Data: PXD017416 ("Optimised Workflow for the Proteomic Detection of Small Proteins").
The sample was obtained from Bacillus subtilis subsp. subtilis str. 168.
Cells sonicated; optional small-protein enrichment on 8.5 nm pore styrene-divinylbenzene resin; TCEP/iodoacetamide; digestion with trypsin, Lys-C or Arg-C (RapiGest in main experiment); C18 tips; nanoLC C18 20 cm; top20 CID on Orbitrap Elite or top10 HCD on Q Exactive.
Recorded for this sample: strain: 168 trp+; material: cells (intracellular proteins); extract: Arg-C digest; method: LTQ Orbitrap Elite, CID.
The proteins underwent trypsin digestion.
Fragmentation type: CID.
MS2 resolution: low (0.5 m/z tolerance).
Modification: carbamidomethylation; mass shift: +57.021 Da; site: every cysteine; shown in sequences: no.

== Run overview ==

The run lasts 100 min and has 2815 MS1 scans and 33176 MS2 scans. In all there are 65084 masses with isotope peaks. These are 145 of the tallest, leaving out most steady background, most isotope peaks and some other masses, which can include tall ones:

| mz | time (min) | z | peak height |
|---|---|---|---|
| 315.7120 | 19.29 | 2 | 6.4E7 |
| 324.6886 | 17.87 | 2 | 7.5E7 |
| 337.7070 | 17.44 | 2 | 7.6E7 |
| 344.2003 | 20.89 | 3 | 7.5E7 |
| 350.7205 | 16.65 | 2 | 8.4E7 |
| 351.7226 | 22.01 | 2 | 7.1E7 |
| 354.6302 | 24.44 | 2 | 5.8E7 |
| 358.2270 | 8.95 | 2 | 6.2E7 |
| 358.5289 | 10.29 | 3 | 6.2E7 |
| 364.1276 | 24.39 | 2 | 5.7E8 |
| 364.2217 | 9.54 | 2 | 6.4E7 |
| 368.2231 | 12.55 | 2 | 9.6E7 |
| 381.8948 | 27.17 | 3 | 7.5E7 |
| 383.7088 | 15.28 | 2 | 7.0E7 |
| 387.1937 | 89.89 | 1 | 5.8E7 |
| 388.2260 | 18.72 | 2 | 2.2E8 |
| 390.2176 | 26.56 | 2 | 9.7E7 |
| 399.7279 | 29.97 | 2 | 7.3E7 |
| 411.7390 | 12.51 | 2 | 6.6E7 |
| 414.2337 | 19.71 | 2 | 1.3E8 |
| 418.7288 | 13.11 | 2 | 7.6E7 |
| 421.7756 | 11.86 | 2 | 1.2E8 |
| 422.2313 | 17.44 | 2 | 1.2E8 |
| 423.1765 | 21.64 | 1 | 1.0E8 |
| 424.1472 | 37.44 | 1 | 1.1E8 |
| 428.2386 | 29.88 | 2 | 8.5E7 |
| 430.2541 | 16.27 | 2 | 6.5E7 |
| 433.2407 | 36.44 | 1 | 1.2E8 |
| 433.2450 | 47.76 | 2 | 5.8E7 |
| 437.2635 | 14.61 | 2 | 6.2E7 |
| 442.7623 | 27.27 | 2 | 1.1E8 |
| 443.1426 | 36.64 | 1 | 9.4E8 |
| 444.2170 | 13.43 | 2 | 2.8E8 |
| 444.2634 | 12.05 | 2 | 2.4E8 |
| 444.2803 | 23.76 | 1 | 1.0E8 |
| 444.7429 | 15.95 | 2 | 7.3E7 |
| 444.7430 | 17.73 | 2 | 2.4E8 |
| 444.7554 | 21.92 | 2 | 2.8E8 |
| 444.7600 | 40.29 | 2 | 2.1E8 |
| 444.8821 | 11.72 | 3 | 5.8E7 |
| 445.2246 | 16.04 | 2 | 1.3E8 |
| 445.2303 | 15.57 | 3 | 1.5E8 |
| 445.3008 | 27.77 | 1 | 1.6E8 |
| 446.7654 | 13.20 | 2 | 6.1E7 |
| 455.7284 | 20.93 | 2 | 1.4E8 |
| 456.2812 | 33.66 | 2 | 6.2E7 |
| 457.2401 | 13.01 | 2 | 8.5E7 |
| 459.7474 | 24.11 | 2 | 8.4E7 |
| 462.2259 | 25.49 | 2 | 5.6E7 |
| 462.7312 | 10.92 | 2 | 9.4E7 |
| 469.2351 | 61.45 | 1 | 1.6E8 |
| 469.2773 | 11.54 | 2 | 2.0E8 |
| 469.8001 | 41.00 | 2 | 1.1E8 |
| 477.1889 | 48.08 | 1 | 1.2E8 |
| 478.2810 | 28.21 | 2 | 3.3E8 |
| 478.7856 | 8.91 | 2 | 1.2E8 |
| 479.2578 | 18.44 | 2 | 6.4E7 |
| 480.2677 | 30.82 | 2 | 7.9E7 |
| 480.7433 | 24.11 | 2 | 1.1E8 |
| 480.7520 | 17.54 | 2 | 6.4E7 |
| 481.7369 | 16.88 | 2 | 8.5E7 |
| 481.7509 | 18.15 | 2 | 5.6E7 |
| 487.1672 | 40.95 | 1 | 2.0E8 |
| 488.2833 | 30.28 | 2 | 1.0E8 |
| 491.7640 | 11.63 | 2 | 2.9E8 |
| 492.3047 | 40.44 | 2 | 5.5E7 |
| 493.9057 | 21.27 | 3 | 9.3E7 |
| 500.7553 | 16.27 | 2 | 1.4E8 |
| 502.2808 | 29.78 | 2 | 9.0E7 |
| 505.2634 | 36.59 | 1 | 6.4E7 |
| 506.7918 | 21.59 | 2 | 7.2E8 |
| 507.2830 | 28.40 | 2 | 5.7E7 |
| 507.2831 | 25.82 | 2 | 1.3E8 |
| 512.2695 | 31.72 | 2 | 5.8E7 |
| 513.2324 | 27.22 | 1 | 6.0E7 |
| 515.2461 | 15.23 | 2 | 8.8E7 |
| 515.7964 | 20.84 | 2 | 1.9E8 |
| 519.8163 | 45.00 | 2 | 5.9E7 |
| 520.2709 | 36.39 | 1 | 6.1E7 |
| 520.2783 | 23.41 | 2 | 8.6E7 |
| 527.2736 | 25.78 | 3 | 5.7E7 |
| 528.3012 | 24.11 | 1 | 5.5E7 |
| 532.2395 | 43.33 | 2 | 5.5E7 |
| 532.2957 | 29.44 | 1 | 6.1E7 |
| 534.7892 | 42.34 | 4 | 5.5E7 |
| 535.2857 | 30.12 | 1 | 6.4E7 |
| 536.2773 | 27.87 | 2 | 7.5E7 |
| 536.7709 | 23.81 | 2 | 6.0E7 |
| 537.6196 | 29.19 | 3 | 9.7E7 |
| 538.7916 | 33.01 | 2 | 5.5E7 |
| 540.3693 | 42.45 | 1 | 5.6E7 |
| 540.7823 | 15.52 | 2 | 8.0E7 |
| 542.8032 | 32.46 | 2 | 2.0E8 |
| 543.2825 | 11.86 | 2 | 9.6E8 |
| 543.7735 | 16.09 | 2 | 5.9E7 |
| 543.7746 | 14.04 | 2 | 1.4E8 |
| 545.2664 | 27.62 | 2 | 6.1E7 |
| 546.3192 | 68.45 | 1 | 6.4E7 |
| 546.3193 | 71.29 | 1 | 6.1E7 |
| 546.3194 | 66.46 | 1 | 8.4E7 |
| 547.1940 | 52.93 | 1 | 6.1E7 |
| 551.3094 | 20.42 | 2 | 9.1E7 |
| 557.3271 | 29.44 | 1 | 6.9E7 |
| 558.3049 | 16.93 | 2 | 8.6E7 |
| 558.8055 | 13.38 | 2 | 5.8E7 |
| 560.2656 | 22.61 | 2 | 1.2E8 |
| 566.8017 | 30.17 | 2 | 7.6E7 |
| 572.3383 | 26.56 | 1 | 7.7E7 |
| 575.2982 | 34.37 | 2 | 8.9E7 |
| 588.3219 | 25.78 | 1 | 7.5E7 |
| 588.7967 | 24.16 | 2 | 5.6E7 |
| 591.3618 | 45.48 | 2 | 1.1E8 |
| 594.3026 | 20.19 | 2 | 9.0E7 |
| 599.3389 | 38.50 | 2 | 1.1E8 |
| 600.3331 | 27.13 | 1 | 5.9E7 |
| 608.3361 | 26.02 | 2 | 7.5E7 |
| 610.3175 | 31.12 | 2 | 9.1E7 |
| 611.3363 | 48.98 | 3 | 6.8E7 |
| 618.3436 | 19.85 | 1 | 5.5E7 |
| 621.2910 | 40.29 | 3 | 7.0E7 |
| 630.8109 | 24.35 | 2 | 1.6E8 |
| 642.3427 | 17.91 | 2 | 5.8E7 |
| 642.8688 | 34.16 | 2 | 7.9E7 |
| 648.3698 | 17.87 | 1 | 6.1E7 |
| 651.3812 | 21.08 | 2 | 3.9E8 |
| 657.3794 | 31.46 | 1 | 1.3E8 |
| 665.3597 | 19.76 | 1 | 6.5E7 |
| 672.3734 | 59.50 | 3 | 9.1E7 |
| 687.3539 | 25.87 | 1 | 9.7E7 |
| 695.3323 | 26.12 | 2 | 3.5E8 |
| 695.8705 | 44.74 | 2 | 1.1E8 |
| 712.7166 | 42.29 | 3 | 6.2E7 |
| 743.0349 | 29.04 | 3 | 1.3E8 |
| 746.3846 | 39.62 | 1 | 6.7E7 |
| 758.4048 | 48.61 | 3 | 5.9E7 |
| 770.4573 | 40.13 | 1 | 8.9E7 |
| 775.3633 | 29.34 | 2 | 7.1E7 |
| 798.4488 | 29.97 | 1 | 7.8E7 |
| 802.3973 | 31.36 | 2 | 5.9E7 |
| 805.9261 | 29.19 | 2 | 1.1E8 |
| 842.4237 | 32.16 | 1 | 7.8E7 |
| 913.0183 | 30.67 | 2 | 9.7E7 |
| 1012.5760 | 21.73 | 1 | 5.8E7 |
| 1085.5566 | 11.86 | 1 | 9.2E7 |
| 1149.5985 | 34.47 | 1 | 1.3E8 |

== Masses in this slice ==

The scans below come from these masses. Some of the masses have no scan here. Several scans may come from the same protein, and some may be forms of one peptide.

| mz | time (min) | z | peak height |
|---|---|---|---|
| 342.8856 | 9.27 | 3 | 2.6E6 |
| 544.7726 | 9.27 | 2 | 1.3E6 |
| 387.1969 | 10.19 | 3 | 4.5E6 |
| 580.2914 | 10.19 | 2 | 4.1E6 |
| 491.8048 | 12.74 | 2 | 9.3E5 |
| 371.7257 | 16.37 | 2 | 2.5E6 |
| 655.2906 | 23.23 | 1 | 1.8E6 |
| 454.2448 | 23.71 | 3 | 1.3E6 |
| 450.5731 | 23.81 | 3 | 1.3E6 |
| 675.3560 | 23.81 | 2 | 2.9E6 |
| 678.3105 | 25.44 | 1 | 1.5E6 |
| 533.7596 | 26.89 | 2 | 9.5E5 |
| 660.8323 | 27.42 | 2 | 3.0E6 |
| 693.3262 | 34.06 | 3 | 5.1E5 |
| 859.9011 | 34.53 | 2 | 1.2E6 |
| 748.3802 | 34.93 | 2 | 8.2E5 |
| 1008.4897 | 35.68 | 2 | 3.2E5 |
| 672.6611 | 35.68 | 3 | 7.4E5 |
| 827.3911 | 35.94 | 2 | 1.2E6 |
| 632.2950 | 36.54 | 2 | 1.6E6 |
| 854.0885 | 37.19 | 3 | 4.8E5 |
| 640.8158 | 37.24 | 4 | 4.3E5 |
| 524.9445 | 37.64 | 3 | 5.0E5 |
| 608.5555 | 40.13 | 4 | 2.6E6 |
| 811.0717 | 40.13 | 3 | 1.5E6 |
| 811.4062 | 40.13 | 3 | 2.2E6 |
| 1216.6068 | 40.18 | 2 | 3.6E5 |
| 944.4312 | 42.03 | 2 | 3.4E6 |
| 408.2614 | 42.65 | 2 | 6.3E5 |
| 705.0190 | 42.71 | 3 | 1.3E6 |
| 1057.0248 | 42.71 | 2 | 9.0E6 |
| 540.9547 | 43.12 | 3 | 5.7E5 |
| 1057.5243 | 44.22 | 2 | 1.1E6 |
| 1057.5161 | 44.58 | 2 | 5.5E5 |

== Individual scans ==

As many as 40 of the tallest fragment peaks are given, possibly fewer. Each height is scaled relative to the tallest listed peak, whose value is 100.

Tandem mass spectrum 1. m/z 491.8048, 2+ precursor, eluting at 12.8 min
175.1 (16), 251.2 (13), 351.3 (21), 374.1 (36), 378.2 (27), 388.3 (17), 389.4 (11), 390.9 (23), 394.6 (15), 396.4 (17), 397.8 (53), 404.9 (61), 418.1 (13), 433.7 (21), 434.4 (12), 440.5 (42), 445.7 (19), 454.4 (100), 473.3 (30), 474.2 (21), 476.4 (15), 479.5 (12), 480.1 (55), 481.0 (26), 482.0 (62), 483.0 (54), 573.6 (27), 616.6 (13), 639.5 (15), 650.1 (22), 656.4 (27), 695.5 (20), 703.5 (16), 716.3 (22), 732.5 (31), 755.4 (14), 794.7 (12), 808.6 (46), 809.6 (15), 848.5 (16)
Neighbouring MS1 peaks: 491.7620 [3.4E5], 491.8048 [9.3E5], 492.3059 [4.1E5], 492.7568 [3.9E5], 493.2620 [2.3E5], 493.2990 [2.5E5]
Explained peaks: no assignments
Peptide: no reliable match

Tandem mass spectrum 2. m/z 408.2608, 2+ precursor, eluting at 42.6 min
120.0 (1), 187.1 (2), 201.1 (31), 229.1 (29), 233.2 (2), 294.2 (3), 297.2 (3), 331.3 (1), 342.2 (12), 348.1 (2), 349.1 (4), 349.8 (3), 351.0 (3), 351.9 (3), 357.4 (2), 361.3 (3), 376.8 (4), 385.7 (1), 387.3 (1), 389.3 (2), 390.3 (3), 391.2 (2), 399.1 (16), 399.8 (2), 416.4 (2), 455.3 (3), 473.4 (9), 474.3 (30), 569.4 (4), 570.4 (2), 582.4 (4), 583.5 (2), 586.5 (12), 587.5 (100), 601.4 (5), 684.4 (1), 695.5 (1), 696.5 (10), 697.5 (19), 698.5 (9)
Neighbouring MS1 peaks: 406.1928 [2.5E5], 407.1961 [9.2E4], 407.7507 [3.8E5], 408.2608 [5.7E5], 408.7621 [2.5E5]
Explained peaks: y2 (233.2), y3 (361.3), y4 (474.3), y5 (587.5), y5²⁺ (294.2), b2 (229.1), b3 (342.2), b4 (455.3), b5 (583.5), b6 (696.5), y5-H2O (569.4), a2 (201.1), parent-H2O²⁺ (399.1)
Peptide: DIILKIT
ID confidence: tentative, 45%
Could also be: DIIIKLT, tentative, 45%
Protein: Uncharacterized protein YbcI (ybcI, O34380)

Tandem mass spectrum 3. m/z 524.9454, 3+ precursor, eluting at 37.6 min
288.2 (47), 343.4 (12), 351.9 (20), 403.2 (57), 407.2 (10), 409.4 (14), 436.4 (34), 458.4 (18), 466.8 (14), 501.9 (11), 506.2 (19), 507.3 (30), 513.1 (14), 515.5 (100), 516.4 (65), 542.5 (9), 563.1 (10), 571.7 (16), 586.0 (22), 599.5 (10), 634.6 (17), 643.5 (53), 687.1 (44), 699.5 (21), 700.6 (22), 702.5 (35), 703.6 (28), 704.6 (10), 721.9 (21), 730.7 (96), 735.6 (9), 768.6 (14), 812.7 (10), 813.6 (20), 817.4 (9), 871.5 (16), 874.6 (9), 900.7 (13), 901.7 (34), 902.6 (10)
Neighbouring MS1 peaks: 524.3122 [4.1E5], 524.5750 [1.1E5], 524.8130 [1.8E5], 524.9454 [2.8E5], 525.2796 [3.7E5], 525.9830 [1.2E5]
Explained peaks: y2 (288.2), y3 (403.2), y5 (702.5), y5²⁺ (351.9), y6 (817.4), y6²⁺ (409.4), y7 (874.6), y8²⁺ (501.9), y11²⁺ (687.1), y11³⁺ (458.4), y12²⁺ (730.7), b6 (699.5), b8 (871.5), b8²⁺ (436.4), b10²⁺ (586.0), b11²⁺ (643.5)
Peptide: ISKIEQGDWIDLR
ID confidence: confident, 99%
Protein: Deoxyuridine 5'-triphosphate nucleotidohydrolase YncF (yncF, O31801)

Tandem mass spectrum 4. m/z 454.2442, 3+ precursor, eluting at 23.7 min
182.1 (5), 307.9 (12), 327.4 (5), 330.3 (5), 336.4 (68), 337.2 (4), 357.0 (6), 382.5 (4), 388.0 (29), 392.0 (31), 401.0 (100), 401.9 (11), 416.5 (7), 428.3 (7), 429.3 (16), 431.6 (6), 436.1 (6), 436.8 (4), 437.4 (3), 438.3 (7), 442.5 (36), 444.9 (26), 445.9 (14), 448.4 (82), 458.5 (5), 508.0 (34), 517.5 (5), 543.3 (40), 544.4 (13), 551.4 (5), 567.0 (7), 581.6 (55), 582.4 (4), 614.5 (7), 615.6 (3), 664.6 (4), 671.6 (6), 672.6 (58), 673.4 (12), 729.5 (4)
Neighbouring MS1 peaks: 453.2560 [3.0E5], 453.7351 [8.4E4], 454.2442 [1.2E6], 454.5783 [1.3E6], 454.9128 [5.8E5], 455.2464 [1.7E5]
Explained peaks: no assignments
Peptide: no reliable match

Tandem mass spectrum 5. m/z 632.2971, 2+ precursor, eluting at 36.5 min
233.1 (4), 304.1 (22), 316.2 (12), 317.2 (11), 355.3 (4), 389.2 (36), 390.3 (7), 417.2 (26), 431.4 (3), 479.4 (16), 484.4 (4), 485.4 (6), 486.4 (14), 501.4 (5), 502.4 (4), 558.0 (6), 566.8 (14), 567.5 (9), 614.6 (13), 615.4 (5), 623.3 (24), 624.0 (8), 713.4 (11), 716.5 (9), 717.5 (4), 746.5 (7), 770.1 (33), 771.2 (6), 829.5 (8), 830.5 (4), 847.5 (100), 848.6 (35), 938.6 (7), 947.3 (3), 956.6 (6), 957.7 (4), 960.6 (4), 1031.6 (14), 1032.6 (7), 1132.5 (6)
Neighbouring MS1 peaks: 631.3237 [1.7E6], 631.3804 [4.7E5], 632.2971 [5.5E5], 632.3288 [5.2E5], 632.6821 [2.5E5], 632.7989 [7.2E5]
Explained peaks: y2 (233.1), y7 (847.5), y8 (960.6), b3 (304.1), b4 (417.2), b9 (1031.6), y7-H2O (829.5), a4 (389.2), a5 (486.4), y10²⁺ or b10²⁺ (566.8), parent-H2O²⁺ (623.3), y7 iso1 (848.6), b9 iso1 (1032.6)
Peptide: MGDIPEKMETL
ID confidence: confident, 99%
Protein: Putative sulfurtransferase YtwF (ytwF, O32072)

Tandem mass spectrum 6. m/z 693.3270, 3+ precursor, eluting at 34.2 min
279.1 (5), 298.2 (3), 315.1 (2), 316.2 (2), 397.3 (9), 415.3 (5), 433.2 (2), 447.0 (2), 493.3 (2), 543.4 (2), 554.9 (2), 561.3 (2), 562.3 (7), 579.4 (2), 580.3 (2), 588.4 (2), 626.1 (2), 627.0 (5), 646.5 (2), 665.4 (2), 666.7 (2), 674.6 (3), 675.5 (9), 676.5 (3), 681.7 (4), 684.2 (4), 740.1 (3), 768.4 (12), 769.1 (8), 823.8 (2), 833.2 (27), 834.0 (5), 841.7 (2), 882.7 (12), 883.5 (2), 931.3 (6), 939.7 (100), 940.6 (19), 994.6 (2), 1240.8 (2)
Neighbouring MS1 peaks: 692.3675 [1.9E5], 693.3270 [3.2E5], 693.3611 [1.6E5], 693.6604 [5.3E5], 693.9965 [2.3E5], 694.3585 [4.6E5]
Explained peaks: y13²⁺ (740.1), y14²⁺ (768.4), y15²⁺ (833.2), y16²⁺ (882.7), y17²⁺ (939.7), y17³⁺ (627.0), b3 (315.1), b5 (543.4), b13²⁺ (681.7), b3-NH3 (298.2), b4-NH3 (397.3)
Peptide: TVNVEGGMMAWEGETKPKN
ID confidence: fairly confident, 90%
Protein: Putative sulfurtransferase YtwF (ytwF, O32072)

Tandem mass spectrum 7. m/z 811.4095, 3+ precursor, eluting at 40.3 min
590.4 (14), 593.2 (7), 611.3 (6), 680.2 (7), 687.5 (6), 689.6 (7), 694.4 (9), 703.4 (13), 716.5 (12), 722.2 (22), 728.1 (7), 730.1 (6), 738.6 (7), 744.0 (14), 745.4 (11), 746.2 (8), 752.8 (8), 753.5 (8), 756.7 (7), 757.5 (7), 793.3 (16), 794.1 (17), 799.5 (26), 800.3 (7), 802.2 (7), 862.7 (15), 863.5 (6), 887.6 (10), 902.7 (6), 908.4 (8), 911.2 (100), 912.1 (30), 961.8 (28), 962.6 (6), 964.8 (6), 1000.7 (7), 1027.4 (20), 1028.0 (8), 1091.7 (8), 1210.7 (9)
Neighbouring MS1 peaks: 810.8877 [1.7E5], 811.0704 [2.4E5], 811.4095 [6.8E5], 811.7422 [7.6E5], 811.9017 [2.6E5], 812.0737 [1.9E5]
Explained peaks: y5 (590.4), y6 (703.4), y8 (887.6), y9 (1000.7), y16²⁺ (911.2), y19²⁺ (1091.7), b5 (611.3), b20³⁺ (753.5), y7-NH3 (799.5), y16-H2O²⁺ (902.7)
Peptide: YSQMTPHELN[Deamidated]TEIALLSEKAR
ID confidence: leaning, 65%
Could also be: YSQMTPHELNTEIALLSEKAR with an M+1 precursor, doubtful, 15%; YSQ[Deamidated]MTPHELNTEIALLSEKAR, doubtful, 5%
Protein: Uncharacterized protein YfhH (yfhH, O31576)

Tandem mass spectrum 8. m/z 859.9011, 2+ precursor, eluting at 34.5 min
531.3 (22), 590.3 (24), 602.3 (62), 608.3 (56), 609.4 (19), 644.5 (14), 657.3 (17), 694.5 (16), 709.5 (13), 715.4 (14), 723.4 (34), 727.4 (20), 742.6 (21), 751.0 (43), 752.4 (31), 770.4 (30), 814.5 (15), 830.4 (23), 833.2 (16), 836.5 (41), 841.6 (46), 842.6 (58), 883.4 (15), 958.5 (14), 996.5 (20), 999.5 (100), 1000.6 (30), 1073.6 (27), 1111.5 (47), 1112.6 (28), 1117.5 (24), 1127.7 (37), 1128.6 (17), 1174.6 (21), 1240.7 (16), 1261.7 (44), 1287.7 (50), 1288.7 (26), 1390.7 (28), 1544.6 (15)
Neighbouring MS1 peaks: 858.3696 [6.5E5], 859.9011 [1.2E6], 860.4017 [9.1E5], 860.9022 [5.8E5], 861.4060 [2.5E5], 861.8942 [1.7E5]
Explained peaks: y5 (608.3), y6 (723.4), y7 (836.5), y8 (999.5), y9 (1127.7), y10 (1287.7), y10²⁺ (644.5), y12²⁺ (751.0), b7 (883.4), b8 (996.5), b9 (1111.5), b10 (1240.7), y5-H2O (590.3), y5 iso1 (609.4), y8 iso1 (1000.6), b9 iso1 (1112.6), y9 iso1 (1128.6), y10 iso1 (1288.7)
Peptide: SMNVCKYLDEQGFK
ID confidence: confident, 99%
Protein: Putative sulfurtransferase YtwF (ytwF, O32072)

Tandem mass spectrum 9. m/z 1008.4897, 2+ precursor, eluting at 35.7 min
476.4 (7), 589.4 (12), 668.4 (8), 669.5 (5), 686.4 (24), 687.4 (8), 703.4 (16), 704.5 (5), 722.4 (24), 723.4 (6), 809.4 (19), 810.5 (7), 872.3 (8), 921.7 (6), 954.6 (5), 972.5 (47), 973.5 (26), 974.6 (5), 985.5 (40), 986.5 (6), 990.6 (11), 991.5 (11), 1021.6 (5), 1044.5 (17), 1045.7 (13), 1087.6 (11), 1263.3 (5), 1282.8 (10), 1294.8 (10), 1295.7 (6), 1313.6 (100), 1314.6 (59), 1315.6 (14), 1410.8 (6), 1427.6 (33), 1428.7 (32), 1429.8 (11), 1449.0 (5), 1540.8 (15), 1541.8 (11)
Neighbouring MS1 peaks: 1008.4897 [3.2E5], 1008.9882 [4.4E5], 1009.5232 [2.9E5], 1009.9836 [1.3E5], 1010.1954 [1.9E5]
Explained peaks: y6 (722.4), y7 (809.4), y8 (972.5), y9 (1087.6), y11 (1313.6), y12 (1427.6), y13 (1540.8), b4 (476.4), b5 (589.4), b6 (703.4), b9 (1044.5), b11 (1294.8), b16²⁺ (921.7), y8-H2O (954.6), y12-NH3 (1410.8), b6-NH3 (686.4), b6-NH3 iso1 (687.4), y6 iso1 (723.4), y7 iso1 (810.5), y8 iso1 (973.5), b9 iso1 (1045.7), y11 iso1 (1314.6), y12 iso1 (1428.7), y13 iso1 (1541.8)
Peptide: KAYLLNPEDYSPGETYR
ID confidence: confident, 99%
Protein: Uncharacterized protein YfhH (yfhH, O31576)

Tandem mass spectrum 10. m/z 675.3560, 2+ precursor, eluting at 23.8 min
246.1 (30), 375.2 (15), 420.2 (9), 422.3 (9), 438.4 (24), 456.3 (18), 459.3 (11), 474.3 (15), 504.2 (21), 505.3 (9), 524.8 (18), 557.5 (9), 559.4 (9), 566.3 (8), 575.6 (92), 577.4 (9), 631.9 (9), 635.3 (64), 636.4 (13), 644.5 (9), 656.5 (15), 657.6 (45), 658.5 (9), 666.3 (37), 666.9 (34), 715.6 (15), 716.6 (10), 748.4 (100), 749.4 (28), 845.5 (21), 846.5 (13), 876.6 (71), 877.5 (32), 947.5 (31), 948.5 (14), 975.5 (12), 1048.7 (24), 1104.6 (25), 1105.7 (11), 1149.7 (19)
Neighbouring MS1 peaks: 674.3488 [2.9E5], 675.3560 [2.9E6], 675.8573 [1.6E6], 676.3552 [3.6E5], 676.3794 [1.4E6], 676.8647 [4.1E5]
Explained peaks: y2 (246.1), y3 (375.2), y4 (504.2), y5 (635.3), y6 (748.4), y7 (876.6), y8 (947.5), y9²⁺ (524.8), y10 (1149.7), y10²⁺ (575.6), y11²⁺ (631.9), b7 (715.6), b9 (975.5), b10 (1104.6), b5-H2O (456.3), b5 or y8²⁺ (474.3), parent-H2O²⁺ (666.3), y4 iso1 (505.3), y5 iso1 (636.4), y6 iso1 (749.4), y7 iso1 (877.5), y8 iso1 (948.5), b10 iso1 (1105.7)
Peptide: SLTTAKIMEEAR
ID confidence: confident, 99%
Protein: scyllo-inositol 2-dehydrogenase (NADP(+)) IolU (iolU, O05265)

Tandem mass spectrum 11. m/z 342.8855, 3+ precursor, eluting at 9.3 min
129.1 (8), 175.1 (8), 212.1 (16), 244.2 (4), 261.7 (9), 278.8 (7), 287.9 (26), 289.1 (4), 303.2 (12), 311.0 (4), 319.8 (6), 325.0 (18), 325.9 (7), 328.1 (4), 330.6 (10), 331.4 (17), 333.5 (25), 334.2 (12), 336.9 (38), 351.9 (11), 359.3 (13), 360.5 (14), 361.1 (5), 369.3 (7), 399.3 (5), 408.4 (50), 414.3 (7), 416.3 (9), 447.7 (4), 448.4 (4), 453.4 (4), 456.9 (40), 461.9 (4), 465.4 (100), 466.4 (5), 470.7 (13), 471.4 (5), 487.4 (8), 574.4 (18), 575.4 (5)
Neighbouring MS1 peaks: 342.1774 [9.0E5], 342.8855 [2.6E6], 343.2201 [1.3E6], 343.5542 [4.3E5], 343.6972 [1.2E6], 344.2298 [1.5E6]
Explained peaks: y1 (175.1), y2 (303.2), y3 (416.3), y4 (487.4), y4²⁺ (244.2), y5 (574.4), y5²⁺ (287.9), y6²⁺ (351.9), y7²⁺ (408.4), y8²⁺ (465.4), b2 (212.1), b4 (453.4), b5-H2O²⁺ (261.7), parent-H2O³⁺ (336.9), y5 iso1 (575.4)
Peptide: PNIKSAIKR
ID confidence: confident, 99%
Protein: Small ribosomal subunit protein bS20 (rpsT, P21477)

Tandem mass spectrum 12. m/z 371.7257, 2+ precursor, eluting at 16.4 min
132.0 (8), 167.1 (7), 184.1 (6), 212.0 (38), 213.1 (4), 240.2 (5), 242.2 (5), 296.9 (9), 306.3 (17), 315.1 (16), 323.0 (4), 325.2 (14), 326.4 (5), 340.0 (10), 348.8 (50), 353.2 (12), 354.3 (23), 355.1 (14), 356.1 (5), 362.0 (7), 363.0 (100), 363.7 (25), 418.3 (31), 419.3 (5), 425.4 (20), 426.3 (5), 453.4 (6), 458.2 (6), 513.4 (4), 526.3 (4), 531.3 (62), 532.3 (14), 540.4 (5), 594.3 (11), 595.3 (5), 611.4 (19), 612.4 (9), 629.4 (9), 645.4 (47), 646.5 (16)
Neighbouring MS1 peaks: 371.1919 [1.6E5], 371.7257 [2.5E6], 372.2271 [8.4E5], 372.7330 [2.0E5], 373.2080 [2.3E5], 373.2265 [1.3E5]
Relative to scan 11, this peptide measures about 284.20 Da lighter. Shared peaks include that scan's b2 and b4. Moved by the same mass: scan 11's y3 to 132.0 (y1 here).
Explained peaks: y1 (132.0), y4 (418.3), y5 (531.3), y6 (645.4), b2 (212.0), b3 (325.2), b4 (453.4), b5 (540.4), b6 (611.4), b6²⁺ (306.3), y5-H2O (513.4), b6-NH3 (594.3), a2 (184.1), parent-H2O²⁺ (363.0), y4 iso1 (419.3), y5 iso1 (532.3), b6-NH3 iso1 (595.3), b6 iso1 (612.4), y6 iso1 (646.5)
Peptide: PNIKSAI
ID confidence: confident, 99%
Protein: Small ribosomal subunit protein bS20 (rpsT, P21477)

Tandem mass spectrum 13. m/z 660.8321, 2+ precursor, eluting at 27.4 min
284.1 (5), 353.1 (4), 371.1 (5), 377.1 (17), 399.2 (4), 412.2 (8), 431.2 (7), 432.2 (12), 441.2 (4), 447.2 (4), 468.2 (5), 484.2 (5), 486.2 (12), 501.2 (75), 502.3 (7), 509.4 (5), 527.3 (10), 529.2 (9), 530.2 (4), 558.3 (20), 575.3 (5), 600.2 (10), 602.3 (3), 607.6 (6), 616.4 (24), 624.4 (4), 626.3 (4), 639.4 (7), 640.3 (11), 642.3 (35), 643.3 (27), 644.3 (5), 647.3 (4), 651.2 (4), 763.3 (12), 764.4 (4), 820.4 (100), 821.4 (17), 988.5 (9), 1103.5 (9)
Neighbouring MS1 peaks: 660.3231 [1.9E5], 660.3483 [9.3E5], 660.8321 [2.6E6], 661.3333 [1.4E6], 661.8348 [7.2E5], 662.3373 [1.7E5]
Explained peaks: y5 (501.2), y7 (763.3), b5 (558.3), b7 (820.4), b9 (988.5), b10 (1103.5), b11²⁺ (616.4), y5-NH3 (484.2), y6-NH3 (647.3), b3-NH3 (371.1), b6-H2O (639.4), b6-NH3 (640.3), y5 iso1 (502.3), y7 iso1 (764.4), b7 iso1 (821.4)
Peptide: KQMGIVYPADQA
ID confidence: fairly confident, 90%
Protein: scyllo-inositol 2-dehydrogenase (NADP(+)) IolU (iolU, O05265)

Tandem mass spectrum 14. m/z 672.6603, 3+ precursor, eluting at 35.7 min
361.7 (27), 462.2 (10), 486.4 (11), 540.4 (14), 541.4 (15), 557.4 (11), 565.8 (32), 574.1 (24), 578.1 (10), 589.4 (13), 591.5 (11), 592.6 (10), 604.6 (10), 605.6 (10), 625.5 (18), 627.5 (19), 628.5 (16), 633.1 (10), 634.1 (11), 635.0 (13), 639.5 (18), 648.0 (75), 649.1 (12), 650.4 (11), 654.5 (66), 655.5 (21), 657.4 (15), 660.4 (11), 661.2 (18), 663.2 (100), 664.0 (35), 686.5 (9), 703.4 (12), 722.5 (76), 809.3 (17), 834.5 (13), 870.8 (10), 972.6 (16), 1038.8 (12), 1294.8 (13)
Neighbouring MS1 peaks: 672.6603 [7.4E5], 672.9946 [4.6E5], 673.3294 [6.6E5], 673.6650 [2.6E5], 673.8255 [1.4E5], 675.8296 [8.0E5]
The same neutral mass as scan 9, at another charge and at about the same time. Recurring here: scan 9's b5, b6, b11, y6, y7 and y8.
Explained peaks: y5 (625.5), y6 (722.5), y6²⁺ (361.7), y7 (809.3), y8 (972.6), y11²⁺ (657.4), b5 (589.4), b6 (703.4), b10²⁺ (604.6), b11 (1294.8), b11²⁺ (648.0), b6-NH3 (686.5)
Peptide: KAYLLNPEDYSPGETYR
ID confidence: fairly confident, 90%
Protein: Uncharacterized protein YfhH (yfhH, O31576)

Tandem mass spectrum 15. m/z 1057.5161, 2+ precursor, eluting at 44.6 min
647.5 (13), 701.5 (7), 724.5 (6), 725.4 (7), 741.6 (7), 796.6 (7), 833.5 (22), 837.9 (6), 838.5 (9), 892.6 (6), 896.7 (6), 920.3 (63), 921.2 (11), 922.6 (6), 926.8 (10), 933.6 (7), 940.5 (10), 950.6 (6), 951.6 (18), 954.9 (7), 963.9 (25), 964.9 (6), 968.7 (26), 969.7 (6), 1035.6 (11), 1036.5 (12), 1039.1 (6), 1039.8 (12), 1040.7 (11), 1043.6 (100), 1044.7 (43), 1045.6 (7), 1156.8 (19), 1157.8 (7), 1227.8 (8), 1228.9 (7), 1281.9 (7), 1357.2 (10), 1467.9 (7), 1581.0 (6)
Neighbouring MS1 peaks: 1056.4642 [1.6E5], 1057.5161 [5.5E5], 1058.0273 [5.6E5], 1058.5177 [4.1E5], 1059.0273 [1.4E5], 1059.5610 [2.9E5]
Explained peaks: y5 (647.5), y7 (833.5), y9 (1043.6), y10 (1156.8), y11 (1227.8), y16²⁺ (920.3), y17²⁺ (963.9), b12 (1281.9), b15 (1581.0), b7-NH3 (741.6), b9-H2O (940.5), y9 iso1 (1044.7), y10 iso1 (1157.8), y11 iso1 (1228.9)
Peptide: TSSPQQEEALPISVLQ[Deamidated]EKE
ID confidence: fairly confident, 85%
Protein: Uncharacterized protein YfhH (yfhH, O31576)

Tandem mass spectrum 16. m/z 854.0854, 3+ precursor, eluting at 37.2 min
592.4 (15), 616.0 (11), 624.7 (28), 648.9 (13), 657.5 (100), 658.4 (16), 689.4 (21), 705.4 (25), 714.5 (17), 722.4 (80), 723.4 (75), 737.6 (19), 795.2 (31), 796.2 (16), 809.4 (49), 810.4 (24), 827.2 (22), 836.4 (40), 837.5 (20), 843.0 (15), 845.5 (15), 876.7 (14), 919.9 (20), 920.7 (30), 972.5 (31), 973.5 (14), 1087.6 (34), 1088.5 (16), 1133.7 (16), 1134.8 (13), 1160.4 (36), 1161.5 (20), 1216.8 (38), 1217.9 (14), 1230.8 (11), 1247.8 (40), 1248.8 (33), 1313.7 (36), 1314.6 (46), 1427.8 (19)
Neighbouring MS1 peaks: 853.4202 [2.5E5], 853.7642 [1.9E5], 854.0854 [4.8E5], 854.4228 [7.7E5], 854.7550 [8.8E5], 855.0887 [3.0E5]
Relative to scan 9, the neutral mass is about 544.27 Da heavier. Recurring here: scan 9's y6, y7, y8, y9, y11 and y12. Moved by the same mass: scan 9's b5 to 1133.7 (b10 here), b6 to 1247.8 (b11 here).
Explained peaks: y6 (722.4), y7 (809.4), y8 (972.5), y9 (1087.6), y11 (1313.7), y11²⁺ (657.5), y12 (1427.8), y12²⁺ (714.5), y20²⁺ (1160.4), y21²⁺ (1216.8), b10 (1133.7), b11 (1247.8), b11²⁺ (624.7), b13²⁺ (737.6), b14²⁺ (795.2), b15²⁺ (876.7), b16²⁺ (919.9), b11-NH3 (1230.8), y6-NH3 or y12-H2O²⁺ (705.4), y7 iso1 (810.4), y8 iso1 (973.5), y9 iso1 (1088.5), b10 iso1 (1134.8), b11 iso1 (1248.8)
Peptide: KITMAKAYLLNPEDYSPGETYR
ID confidence: fairly confident, 90%
Protein: Uncharacterized protein YfhH (yfhH, O31576)

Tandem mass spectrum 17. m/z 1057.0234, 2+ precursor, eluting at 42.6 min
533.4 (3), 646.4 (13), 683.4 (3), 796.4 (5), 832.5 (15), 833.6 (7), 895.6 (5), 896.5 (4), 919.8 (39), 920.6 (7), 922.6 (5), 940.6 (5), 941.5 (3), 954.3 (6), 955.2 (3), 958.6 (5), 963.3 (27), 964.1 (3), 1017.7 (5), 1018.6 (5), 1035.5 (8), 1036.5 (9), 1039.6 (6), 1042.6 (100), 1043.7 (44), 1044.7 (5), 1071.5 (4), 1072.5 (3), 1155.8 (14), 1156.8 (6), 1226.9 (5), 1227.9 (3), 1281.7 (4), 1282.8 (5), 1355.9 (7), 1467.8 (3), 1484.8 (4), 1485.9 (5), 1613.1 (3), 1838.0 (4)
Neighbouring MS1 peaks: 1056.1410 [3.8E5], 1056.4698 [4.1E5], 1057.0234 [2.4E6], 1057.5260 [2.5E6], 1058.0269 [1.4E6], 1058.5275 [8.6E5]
Explained peaks: y4 (533.4), y5 (646.4), y7 (832.5), y9 (1042.6), y10 (1155.8), y11 (1226.9), y12 (1355.9), y13 (1484.8), y14 (1613.1), y16²⁺ (919.8), y17²⁺ (963.3), b9 (958.6), b10 (1071.5), b12 (1281.7), b9-H2O (940.6), y7 iso1 (833.6), y9 iso1 (1043.7), b10 iso1 (1072.5), y10 iso1 (1156.8), y11 iso1 (1227.9)
Peptide: TSSPQQEEALPISVLQEKE
ID confidence: fairly confident, 90%
Protein: Uncharacterized protein YfhH (yfhH, O31576)

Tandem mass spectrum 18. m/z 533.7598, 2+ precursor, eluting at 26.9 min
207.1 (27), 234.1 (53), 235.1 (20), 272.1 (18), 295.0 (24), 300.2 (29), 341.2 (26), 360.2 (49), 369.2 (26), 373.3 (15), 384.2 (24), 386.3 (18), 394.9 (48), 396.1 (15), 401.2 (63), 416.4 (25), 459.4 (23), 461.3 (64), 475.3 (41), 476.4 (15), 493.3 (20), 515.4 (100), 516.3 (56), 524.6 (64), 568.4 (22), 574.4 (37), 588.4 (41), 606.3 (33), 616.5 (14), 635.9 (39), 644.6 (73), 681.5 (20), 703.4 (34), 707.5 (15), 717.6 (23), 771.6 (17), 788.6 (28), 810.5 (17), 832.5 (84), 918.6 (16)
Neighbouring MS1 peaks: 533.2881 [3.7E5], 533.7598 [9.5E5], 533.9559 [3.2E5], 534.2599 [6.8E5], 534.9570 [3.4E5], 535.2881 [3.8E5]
Explained peaks: y3 (360.2), y4 (461.3), y5 (574.4), y6 (703.4), y7 (832.5), b4 (493.3), b5 (606.3), b6 (707.5), a2 (207.1), parent-H2O²⁺ (524.6)
Peptide: SFEELTNAR
ID confidence: confident, 99%
Protein: Uncharacterized oxidoreductase YqkF (yqkF, P54569)

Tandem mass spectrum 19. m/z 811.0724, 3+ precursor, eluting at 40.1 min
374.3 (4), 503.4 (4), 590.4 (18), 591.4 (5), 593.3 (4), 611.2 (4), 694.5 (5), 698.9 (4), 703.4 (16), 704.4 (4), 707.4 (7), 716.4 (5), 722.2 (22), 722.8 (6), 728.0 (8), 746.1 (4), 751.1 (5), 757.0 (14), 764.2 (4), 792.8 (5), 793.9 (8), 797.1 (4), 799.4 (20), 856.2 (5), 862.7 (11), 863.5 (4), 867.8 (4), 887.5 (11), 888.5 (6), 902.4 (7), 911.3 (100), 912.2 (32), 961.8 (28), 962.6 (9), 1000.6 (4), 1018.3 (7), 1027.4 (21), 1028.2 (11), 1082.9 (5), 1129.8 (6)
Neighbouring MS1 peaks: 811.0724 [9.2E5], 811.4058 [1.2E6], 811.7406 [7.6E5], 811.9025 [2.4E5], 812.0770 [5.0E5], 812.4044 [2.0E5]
Explained peaks: y3 (374.3), y4 (503.4), y5 (590.4), y6 (703.4), y8 (887.5), y9 (1000.6), y10 (1129.8), y14²⁺ (793.9), y15²⁺ (862.7), y16²⁺ (911.3), y17²⁺ (961.8), y18²⁺ (1027.4), y20³⁺ (757.0), b5 (611.2), b12²⁺ (716.4), b5-H2O (593.3), b14-H2O²⁺ or y7-NH3 (799.4), y5 iso1 (591.4), y6 iso1 (704.4), y8 iso1 (888.5)
Peptide: YSQMTPHELNTEIALLSEKAR
ID confidence: confident, 99%
Protein: Uncharacterized protein YfhH (yfhH, O31576)

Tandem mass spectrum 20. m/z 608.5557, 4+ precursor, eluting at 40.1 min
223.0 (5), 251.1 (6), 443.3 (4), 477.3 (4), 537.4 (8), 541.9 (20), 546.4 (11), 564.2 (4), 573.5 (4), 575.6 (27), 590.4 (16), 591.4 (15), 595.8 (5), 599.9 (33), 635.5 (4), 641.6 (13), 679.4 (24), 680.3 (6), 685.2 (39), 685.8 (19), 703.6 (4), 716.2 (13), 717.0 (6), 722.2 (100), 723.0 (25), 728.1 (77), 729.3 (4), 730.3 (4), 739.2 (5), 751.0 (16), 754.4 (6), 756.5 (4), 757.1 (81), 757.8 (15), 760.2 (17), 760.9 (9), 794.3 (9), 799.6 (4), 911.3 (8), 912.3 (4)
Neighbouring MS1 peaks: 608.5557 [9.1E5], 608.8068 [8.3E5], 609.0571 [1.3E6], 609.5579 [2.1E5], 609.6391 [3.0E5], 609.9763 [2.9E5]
Same neutral mass as scan 19, at another charge and at about the same time. The peaks in common include scan 19's b12²⁺, y5, y6, y14²⁺, y16²⁺ and y20³⁺.
Explained peaks: y5 (590.4), y6 (703.6), y14²⁺ (794.3), y15³⁺ (575.6), y16²⁺ (911.3), y17³⁺ (641.6), y18³⁺ (685.2), y19³⁺ (728.1), y20³⁺ (757.1), b2 (251.1), b12²⁺ (716.2), a2 (223.0)
Peptide: YSQMTPHELNTEIALLSEKAR
ID confidence: fairly confident, 90%
Protein: Uncharacterized protein YfhH (yfhH, O31576)

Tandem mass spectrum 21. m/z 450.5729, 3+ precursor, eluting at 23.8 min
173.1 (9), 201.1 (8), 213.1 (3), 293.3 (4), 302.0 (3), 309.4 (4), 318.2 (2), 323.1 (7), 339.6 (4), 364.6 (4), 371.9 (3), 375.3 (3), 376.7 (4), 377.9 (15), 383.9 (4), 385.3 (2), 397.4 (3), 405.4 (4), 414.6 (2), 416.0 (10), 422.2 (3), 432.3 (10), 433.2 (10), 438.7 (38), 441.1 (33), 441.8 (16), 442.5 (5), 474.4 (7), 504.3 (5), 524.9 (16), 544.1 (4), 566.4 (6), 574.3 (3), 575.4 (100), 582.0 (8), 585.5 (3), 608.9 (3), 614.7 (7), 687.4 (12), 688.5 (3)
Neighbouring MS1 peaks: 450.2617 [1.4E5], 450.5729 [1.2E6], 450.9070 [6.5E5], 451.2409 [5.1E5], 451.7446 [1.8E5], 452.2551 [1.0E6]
The same neutral mass as scan 10, in a different charge state and at about the same time. Recurring here: that scan's y4, y9²⁺ and y10²⁺.
Explained peaks: y4 (504.3), y7²⁺ (438.7), y9²⁺ (524.9), y10²⁺ (575.4), b2 (201.1), b4-H2O (385.3), a2 (173.1)
Peptide: SLTTAKIMEEAR
ID confidence: confident, 99%
Protein: scyllo-inositol 2-dehydrogenase (NADP(+)) IolU (iolU, O05265)

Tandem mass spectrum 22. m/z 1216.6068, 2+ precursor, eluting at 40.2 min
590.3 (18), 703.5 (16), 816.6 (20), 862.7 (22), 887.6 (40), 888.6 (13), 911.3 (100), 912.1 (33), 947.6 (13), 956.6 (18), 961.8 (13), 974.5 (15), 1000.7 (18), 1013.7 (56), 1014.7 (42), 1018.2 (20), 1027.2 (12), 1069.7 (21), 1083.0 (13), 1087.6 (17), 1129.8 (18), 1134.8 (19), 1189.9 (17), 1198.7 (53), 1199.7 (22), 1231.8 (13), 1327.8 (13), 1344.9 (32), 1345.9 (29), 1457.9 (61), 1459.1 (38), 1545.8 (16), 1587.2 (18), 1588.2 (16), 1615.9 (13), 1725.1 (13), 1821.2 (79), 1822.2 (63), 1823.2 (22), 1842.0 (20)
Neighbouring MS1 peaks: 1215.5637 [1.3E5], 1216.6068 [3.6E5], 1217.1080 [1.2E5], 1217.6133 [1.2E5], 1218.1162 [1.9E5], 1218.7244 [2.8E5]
Explained peaks: y5 (590.3), y6 (703.5), y7 (816.6), y8 (887.6), y9 (1000.7), y10 (1129.8), y12 (1344.9), y13 (1457.9), y14 (1587.2), y15²⁺ (862.7), y16 (1821.2), y16²⁺ (911.3), y17²⁺ (961.8), y18²⁺ (1027.2), y20²⁺ (1134.8), b8 (974.5), b9 (1087.6), b14 (1615.9), b16 (1842.0), y12-NH3 (1327.8), y18-H2O²⁺ (1018.2), b8-H2O (956.6), b9-H2O (1069.7), y8 iso1 (888.6), y12 iso1 (1345.9), y13 iso1 (1459.1), y14 iso1 (1588.2), y16 iso1 (1822.2)
Peptide: YSQMTPHELNTEIALLSEKAR with an M+1 precursor
ID confidence: leaning, 75%
Could also be: YSQMTPHELN[Deamidated]TEIALLSEKAR, doubtful, 5%
Protein: Uncharacterized protein YfhH (yfhH, O31576), if the peptide is right

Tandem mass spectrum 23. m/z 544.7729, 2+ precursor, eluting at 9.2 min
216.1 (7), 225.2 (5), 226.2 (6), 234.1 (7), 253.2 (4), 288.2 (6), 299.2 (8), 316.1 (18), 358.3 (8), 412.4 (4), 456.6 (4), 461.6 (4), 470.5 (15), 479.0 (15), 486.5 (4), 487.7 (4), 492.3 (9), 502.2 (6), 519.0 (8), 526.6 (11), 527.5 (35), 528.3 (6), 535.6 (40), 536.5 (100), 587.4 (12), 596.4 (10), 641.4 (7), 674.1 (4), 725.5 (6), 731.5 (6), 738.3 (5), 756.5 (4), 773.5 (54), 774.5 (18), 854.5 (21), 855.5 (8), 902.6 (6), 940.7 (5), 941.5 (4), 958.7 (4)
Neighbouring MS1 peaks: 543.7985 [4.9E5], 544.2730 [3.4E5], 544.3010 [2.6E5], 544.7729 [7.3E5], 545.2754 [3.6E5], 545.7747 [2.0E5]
Explained peaks: y3 (358.3), y4 (486.5), y5 (587.4), y7 (773.5), y8 (902.6), b2 (316.1), b4 (502.2), b6 (731.5), b8²⁺ (479.0), y7-NH3 (756.5), a2 (288.2), parent-H2O²⁺ (535.6), y7 iso1 (774.5)
Peptide: WEGETKPKN
ID confidence: confident, 99%
Protein: Putative sulfurtransferase YtwF (ytwF, O32072)

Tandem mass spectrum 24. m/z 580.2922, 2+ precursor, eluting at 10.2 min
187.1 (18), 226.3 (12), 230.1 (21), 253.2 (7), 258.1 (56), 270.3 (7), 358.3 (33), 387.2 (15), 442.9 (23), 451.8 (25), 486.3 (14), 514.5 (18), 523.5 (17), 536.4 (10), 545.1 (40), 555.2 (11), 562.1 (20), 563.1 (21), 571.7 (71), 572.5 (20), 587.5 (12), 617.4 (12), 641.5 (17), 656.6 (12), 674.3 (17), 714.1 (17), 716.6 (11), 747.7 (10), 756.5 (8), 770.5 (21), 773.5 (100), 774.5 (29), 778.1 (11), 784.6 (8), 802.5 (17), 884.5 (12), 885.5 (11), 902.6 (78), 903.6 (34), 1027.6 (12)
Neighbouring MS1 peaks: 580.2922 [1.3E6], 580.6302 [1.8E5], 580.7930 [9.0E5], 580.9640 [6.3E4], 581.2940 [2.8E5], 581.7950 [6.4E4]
Against scan 23, the neutral mass is about 71.04 Da heavier. Recurring here: scan 23's y3, y4, y5, y7 and y8. Shifted by that mass, divided by the ion's charge: that scan's b2 to 387.2 (b3 here), b6 to 802.5 (b7 here), b8²⁺ to 514.5 (b9²⁺ here).
Explained peaks: y3 (358.3), y4 (486.3), y5 (587.5), y7 (773.5), y8 (902.6), y8²⁺ (451.8), y9²⁺ (545.1), b2 (258.1), b3 (387.2), b6 (674.3), b7 (802.5), b9 (1027.6), b9²⁺ (514.5), y8-H2O (884.5), y8-H2O²⁺ (442.9), b5-H2O (555.2), b7-H2O (784.6), a2 (230.1), parent-H2O²⁺ (571.7), y7 iso1 (774.5), y8 iso1 (903.6)
Peptide: AWEGETKPKN
ID confidence: confident, 99%
Protein: Putative sulfurtransferase YtwF (ytwF, O32072)

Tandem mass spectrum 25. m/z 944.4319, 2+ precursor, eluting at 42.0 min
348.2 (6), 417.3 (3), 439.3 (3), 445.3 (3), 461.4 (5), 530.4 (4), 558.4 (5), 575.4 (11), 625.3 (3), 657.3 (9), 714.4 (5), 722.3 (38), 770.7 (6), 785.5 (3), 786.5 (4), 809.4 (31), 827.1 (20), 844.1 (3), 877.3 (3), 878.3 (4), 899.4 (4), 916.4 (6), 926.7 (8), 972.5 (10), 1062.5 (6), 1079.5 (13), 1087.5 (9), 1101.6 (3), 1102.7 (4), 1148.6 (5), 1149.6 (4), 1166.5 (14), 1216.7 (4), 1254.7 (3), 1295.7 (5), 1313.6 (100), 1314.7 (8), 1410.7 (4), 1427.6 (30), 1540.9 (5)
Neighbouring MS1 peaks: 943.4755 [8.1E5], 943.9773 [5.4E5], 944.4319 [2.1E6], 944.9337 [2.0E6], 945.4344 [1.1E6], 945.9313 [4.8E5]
Against scan 14, this peptide measures about 128.11 Da lighter. The peaks in common include scan 14's y5, y6, y7, y8 and y11²⁺. Shifted by that mass: scan 14's b5 to 461.4 (b4 here), b6 to 575.4 (b5 here), b11 to 1166.5 (b10 here).
Explained peaks: y3 (439.3), y5 (625.3), y6 (722.3), y7 (809.4), y8 (972.5), y9 (1087.5), y11 (1313.6), y11²⁺ (657.3), y12 (1427.6), y12²⁺ (714.4), b3 (348.2), b4 (461.4), b5 (575.4), b8 (916.4), b9 (1079.5), b10 (1166.5), y11-H2O (1295.7), y12-NH3 (1410.7), b5-NH3 (558.4), b8-NH3 (899.4), b9-NH3 (1062.5), b10-H2O (1148.6), y11 iso1 (1314.7)
Peptide: AYLLNPEDYSPGETYR
ID confidence: confident, 99%
Protein: Uncharacterized protein YfhH (yfhH, O31576)

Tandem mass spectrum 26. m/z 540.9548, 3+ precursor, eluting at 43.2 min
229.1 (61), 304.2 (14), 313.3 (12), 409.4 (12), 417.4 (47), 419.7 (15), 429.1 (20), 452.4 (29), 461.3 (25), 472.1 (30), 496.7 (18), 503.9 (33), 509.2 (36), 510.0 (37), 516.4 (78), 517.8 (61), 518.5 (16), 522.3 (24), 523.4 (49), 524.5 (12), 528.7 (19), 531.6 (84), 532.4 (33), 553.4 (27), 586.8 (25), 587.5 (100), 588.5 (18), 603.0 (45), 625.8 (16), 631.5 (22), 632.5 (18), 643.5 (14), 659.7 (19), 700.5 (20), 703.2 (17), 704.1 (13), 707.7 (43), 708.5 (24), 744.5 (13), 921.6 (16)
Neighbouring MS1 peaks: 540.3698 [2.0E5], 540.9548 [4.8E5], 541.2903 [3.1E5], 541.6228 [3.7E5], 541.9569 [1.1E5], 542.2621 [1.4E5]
Explained peaks: y2 (304.2), y3 (417.4), y4 (516.4), y5 (587.5), y6 (700.5), b8 (921.6), b8²⁺ (461.3), b9²⁺ (517.8), b10²⁺ (553.4), b11²⁺ (603.0), b12²⁺ (659.7), b8-H2O²⁺ or b4 (452.4), y5 iso1 (588.5)
Peptide: EQHGIINELAVLER
ID confidence: fairly confident, 90%
Protein: Uncharacterized protein YfhH (yfhH, O31576)

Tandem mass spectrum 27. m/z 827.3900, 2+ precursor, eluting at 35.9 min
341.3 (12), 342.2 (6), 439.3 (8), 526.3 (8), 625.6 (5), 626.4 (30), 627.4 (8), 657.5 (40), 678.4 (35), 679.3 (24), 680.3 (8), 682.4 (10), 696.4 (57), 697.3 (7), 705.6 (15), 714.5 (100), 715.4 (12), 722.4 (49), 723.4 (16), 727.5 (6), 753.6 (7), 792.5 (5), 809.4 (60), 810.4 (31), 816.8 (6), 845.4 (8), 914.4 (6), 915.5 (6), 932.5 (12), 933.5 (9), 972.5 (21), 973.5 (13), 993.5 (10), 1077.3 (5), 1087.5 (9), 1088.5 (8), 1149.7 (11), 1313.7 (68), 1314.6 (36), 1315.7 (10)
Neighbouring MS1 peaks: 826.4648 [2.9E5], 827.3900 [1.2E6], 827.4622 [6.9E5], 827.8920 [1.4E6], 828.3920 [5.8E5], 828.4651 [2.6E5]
Relative to scan 25, the neutral mass is about 234.08 Da lighter. The peaks in common include scan 25's y3, y6, y7, y8, y9, y11, y11²⁺ and y12²⁺. Moved by the same mass: that scan's b5 to 341.3 (b3 here), b8 to 682.4 (b6 here), b9 to 845.4 (b7 here), b10 to 932.5 (b8 here).
Explained peaks: y3 (439.3), y6 (722.4), y7 (809.4), y8 (972.5), y9 (1087.5), y11 (1313.7), y11²⁺ (657.5), y12²⁺ (714.5), b3 (341.3), b6 (682.4), b7 (845.4), b8 (932.5), y7-NH3 (792.5), b8-H2O (914.4), b8-NH3 (915.5), y6 iso1 (723.4), y7 iso1 (810.4), b8 iso1 (933.5), y8 iso1 (973.5), y9 iso1 (1088.5), y11 iso1 (1314.6)
Peptide: LLNPEDYSPGETYR
ID confidence: confident, 99%
Protein: Uncharacterized protein YfhH (yfhH, O31576)

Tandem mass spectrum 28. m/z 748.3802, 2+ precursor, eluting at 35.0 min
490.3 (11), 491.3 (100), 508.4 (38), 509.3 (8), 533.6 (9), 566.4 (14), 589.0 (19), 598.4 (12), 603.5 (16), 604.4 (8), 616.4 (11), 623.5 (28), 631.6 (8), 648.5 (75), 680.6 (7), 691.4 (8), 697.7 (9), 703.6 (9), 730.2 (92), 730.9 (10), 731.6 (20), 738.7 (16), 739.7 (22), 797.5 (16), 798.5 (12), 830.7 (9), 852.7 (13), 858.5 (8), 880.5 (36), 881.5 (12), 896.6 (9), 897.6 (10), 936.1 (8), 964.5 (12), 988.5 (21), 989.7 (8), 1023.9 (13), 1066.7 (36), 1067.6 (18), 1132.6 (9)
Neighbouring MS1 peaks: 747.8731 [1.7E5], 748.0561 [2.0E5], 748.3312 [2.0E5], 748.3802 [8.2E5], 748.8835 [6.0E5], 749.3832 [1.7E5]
Explained peaks: y4 (508.4), y5 (623.5), y7 (880.5), y8 (1066.7), y10²⁺ (648.5), b5 (616.4), b8 (988.5), y4-H2O (490.3), parent-H2O²⁺ (739.7), y4 iso1 (509.3), y7 iso1 (881.5), b8 iso1 (989.7), y8 iso1 (1067.6)
Peptide: SITQWEKDYLGR
ID confidence: fairly confident, 90%
Protein: Uncharacterized protein YbcI (ybcI, O34380)

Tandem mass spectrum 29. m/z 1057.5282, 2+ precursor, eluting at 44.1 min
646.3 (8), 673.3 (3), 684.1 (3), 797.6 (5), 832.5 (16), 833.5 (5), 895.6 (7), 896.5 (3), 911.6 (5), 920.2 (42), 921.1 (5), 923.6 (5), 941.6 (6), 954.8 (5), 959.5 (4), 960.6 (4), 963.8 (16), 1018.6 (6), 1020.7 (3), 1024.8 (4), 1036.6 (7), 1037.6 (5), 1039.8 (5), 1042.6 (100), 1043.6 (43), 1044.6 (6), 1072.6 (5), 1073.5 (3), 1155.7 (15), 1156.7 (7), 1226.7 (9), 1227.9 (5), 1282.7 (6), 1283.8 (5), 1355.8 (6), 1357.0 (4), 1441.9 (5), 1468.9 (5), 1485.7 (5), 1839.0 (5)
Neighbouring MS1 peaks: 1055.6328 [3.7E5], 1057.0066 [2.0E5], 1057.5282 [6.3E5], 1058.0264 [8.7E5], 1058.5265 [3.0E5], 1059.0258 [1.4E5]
Explained peaks: y5 (646.3), y7 (832.5), y9 (1042.6), y10 (1155.7), y11 (1226.7), y12 (1355.8), y16²⁺ (920.2), y17²⁺ (963.8), b9 (959.5), b10 (1072.6), b12 (1282.7), b14 (1468.9), y9-H2O (1024.8), b9-H2O (941.6), y7 iso1 (833.5), y9 iso1 (1043.6), b10 iso1 (1073.5), y10 iso1 (1156.7), y11 iso1 (1227.9), b12 iso1 (1283.8), y12 iso1 (1357.0)
Peptide: TSSPQ[Deamidated]QEEALPISVLQEKE
ID confidence: tentative, 45%
Could also be: TSSPQQ[Deamidated]EEALPISVLQEKE, tentative, 45%
Protein: Uncharacterized protein YfhH (yfhH, O31576)

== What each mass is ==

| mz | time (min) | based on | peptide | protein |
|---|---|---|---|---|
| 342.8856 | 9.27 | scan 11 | PNIKSAIKR | rpsT |
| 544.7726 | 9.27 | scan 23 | WEGETKPKN | ytwF |
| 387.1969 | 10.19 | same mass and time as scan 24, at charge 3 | AWEGETKPKN | ytwF |
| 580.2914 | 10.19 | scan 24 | AWEGETKPKN | ytwF |
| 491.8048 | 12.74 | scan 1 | unassigned | - |
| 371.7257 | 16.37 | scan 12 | PNIKSAI | rpsT |
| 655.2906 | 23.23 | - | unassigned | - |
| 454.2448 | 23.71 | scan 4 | unassigned | - |
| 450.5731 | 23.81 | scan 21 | SLTTAKIMEEAR | iolU |
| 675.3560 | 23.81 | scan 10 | SLTTAKIMEEAR | iolU |
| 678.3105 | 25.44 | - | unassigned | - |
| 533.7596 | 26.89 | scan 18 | SFEELTNAR | yqkF |
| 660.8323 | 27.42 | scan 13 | KQMGIVYPADQA | iolU |
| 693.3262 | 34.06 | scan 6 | TVNVEGGMMAWEGETKPKN | ytwF |
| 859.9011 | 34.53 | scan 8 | SMNVCKYLDEQGFK | ytwF |
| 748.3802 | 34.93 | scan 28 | SITQWEKDYLGR | ybcI |
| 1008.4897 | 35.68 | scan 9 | KAYLLNPEDYSPGETYR | yfhH |
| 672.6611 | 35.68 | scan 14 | KAYLLNPEDYSPGETYR | yfhH |
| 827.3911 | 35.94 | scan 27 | LLNPEDYSPGETYR | yfhH |
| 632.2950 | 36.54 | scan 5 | MGDIPEKMETL | ytwF |
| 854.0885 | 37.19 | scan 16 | KITMAKAYLLNPEDYSPGETYR | yfhH |
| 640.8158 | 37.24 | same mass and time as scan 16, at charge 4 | KITMAKAYLLNPEDYSPGETYR | yfhH |
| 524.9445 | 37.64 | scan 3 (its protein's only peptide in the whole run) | ISKIEQGDWIDLR | yncF (rests on one peptide) |
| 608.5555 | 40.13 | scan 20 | YSQMTPHELNTEIALLSEKAR | yfhH |
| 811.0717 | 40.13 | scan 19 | YSQMTPHELNTEIALLSEKAR | yfhH |
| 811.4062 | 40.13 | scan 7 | YSQMTPHELN[Deamidated]TEIALLSEKAR (modification uncertain) | yfhH |
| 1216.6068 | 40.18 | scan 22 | YSQMTPHELNTEIALLSEKAR with an M+1 precursor (uncertain) | yfhH, if the peptide is right |
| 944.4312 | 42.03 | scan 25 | AYLLNPEDYSPGETYR | yfhH |
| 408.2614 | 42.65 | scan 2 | DIILKIT (I or L uncertain) | ybcI |
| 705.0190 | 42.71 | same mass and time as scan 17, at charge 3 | TSSPQQEEALPISVLQEKE | yfhH |
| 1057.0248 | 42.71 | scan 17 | TSSPQQEEALPISVLQEKE | yfhH |
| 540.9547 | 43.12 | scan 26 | EQHGIINELAVLER | yfhH |
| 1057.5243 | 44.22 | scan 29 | TSSPQ[Deamidated]QEEALPISVLQEKE (site uncertain) | yfhH |
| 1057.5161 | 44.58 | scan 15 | TSSPQQEEALPISVLQ[Deamidated]EKE | yfhH |

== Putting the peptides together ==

- Scans 2 and 28: 2 peptides of Uncharacterized protein YbcI (ybcI, O34380). These scans cover residues 15-26 and 82-88 of its 124 residues.
- Scans 5, 6, 8, 23 and 24: 5 peptides of Putative sulfurtransferase YtwF (ytwF, O32072). These scans cover residues 45-55 and 71-103 of its 103 residues.
- Scans 7, 9, 14, 15, 16, 17, 19, 20, 25, 26, 27 and 29: 7 peptides of Uncharacterized protein YfhH (yfhH, O31576). These scans cover residues 5-25, 28-63 and 86-104 of its 104 residues. Scan 22 may belong here too.
- Scans 10, 13 and 21: 2 peptides of scyllo-inositol 2-dehydrogenase (NADP(+)) IolU (iolU, O05265). These scans cover residues 305-328 of its 328 residues.
- Scans 11 and 12: 2 peptides of Small ribosomal subunit protein bS20 (rpsT, P21477). These scans cover residues 2-10 of its 88 residues.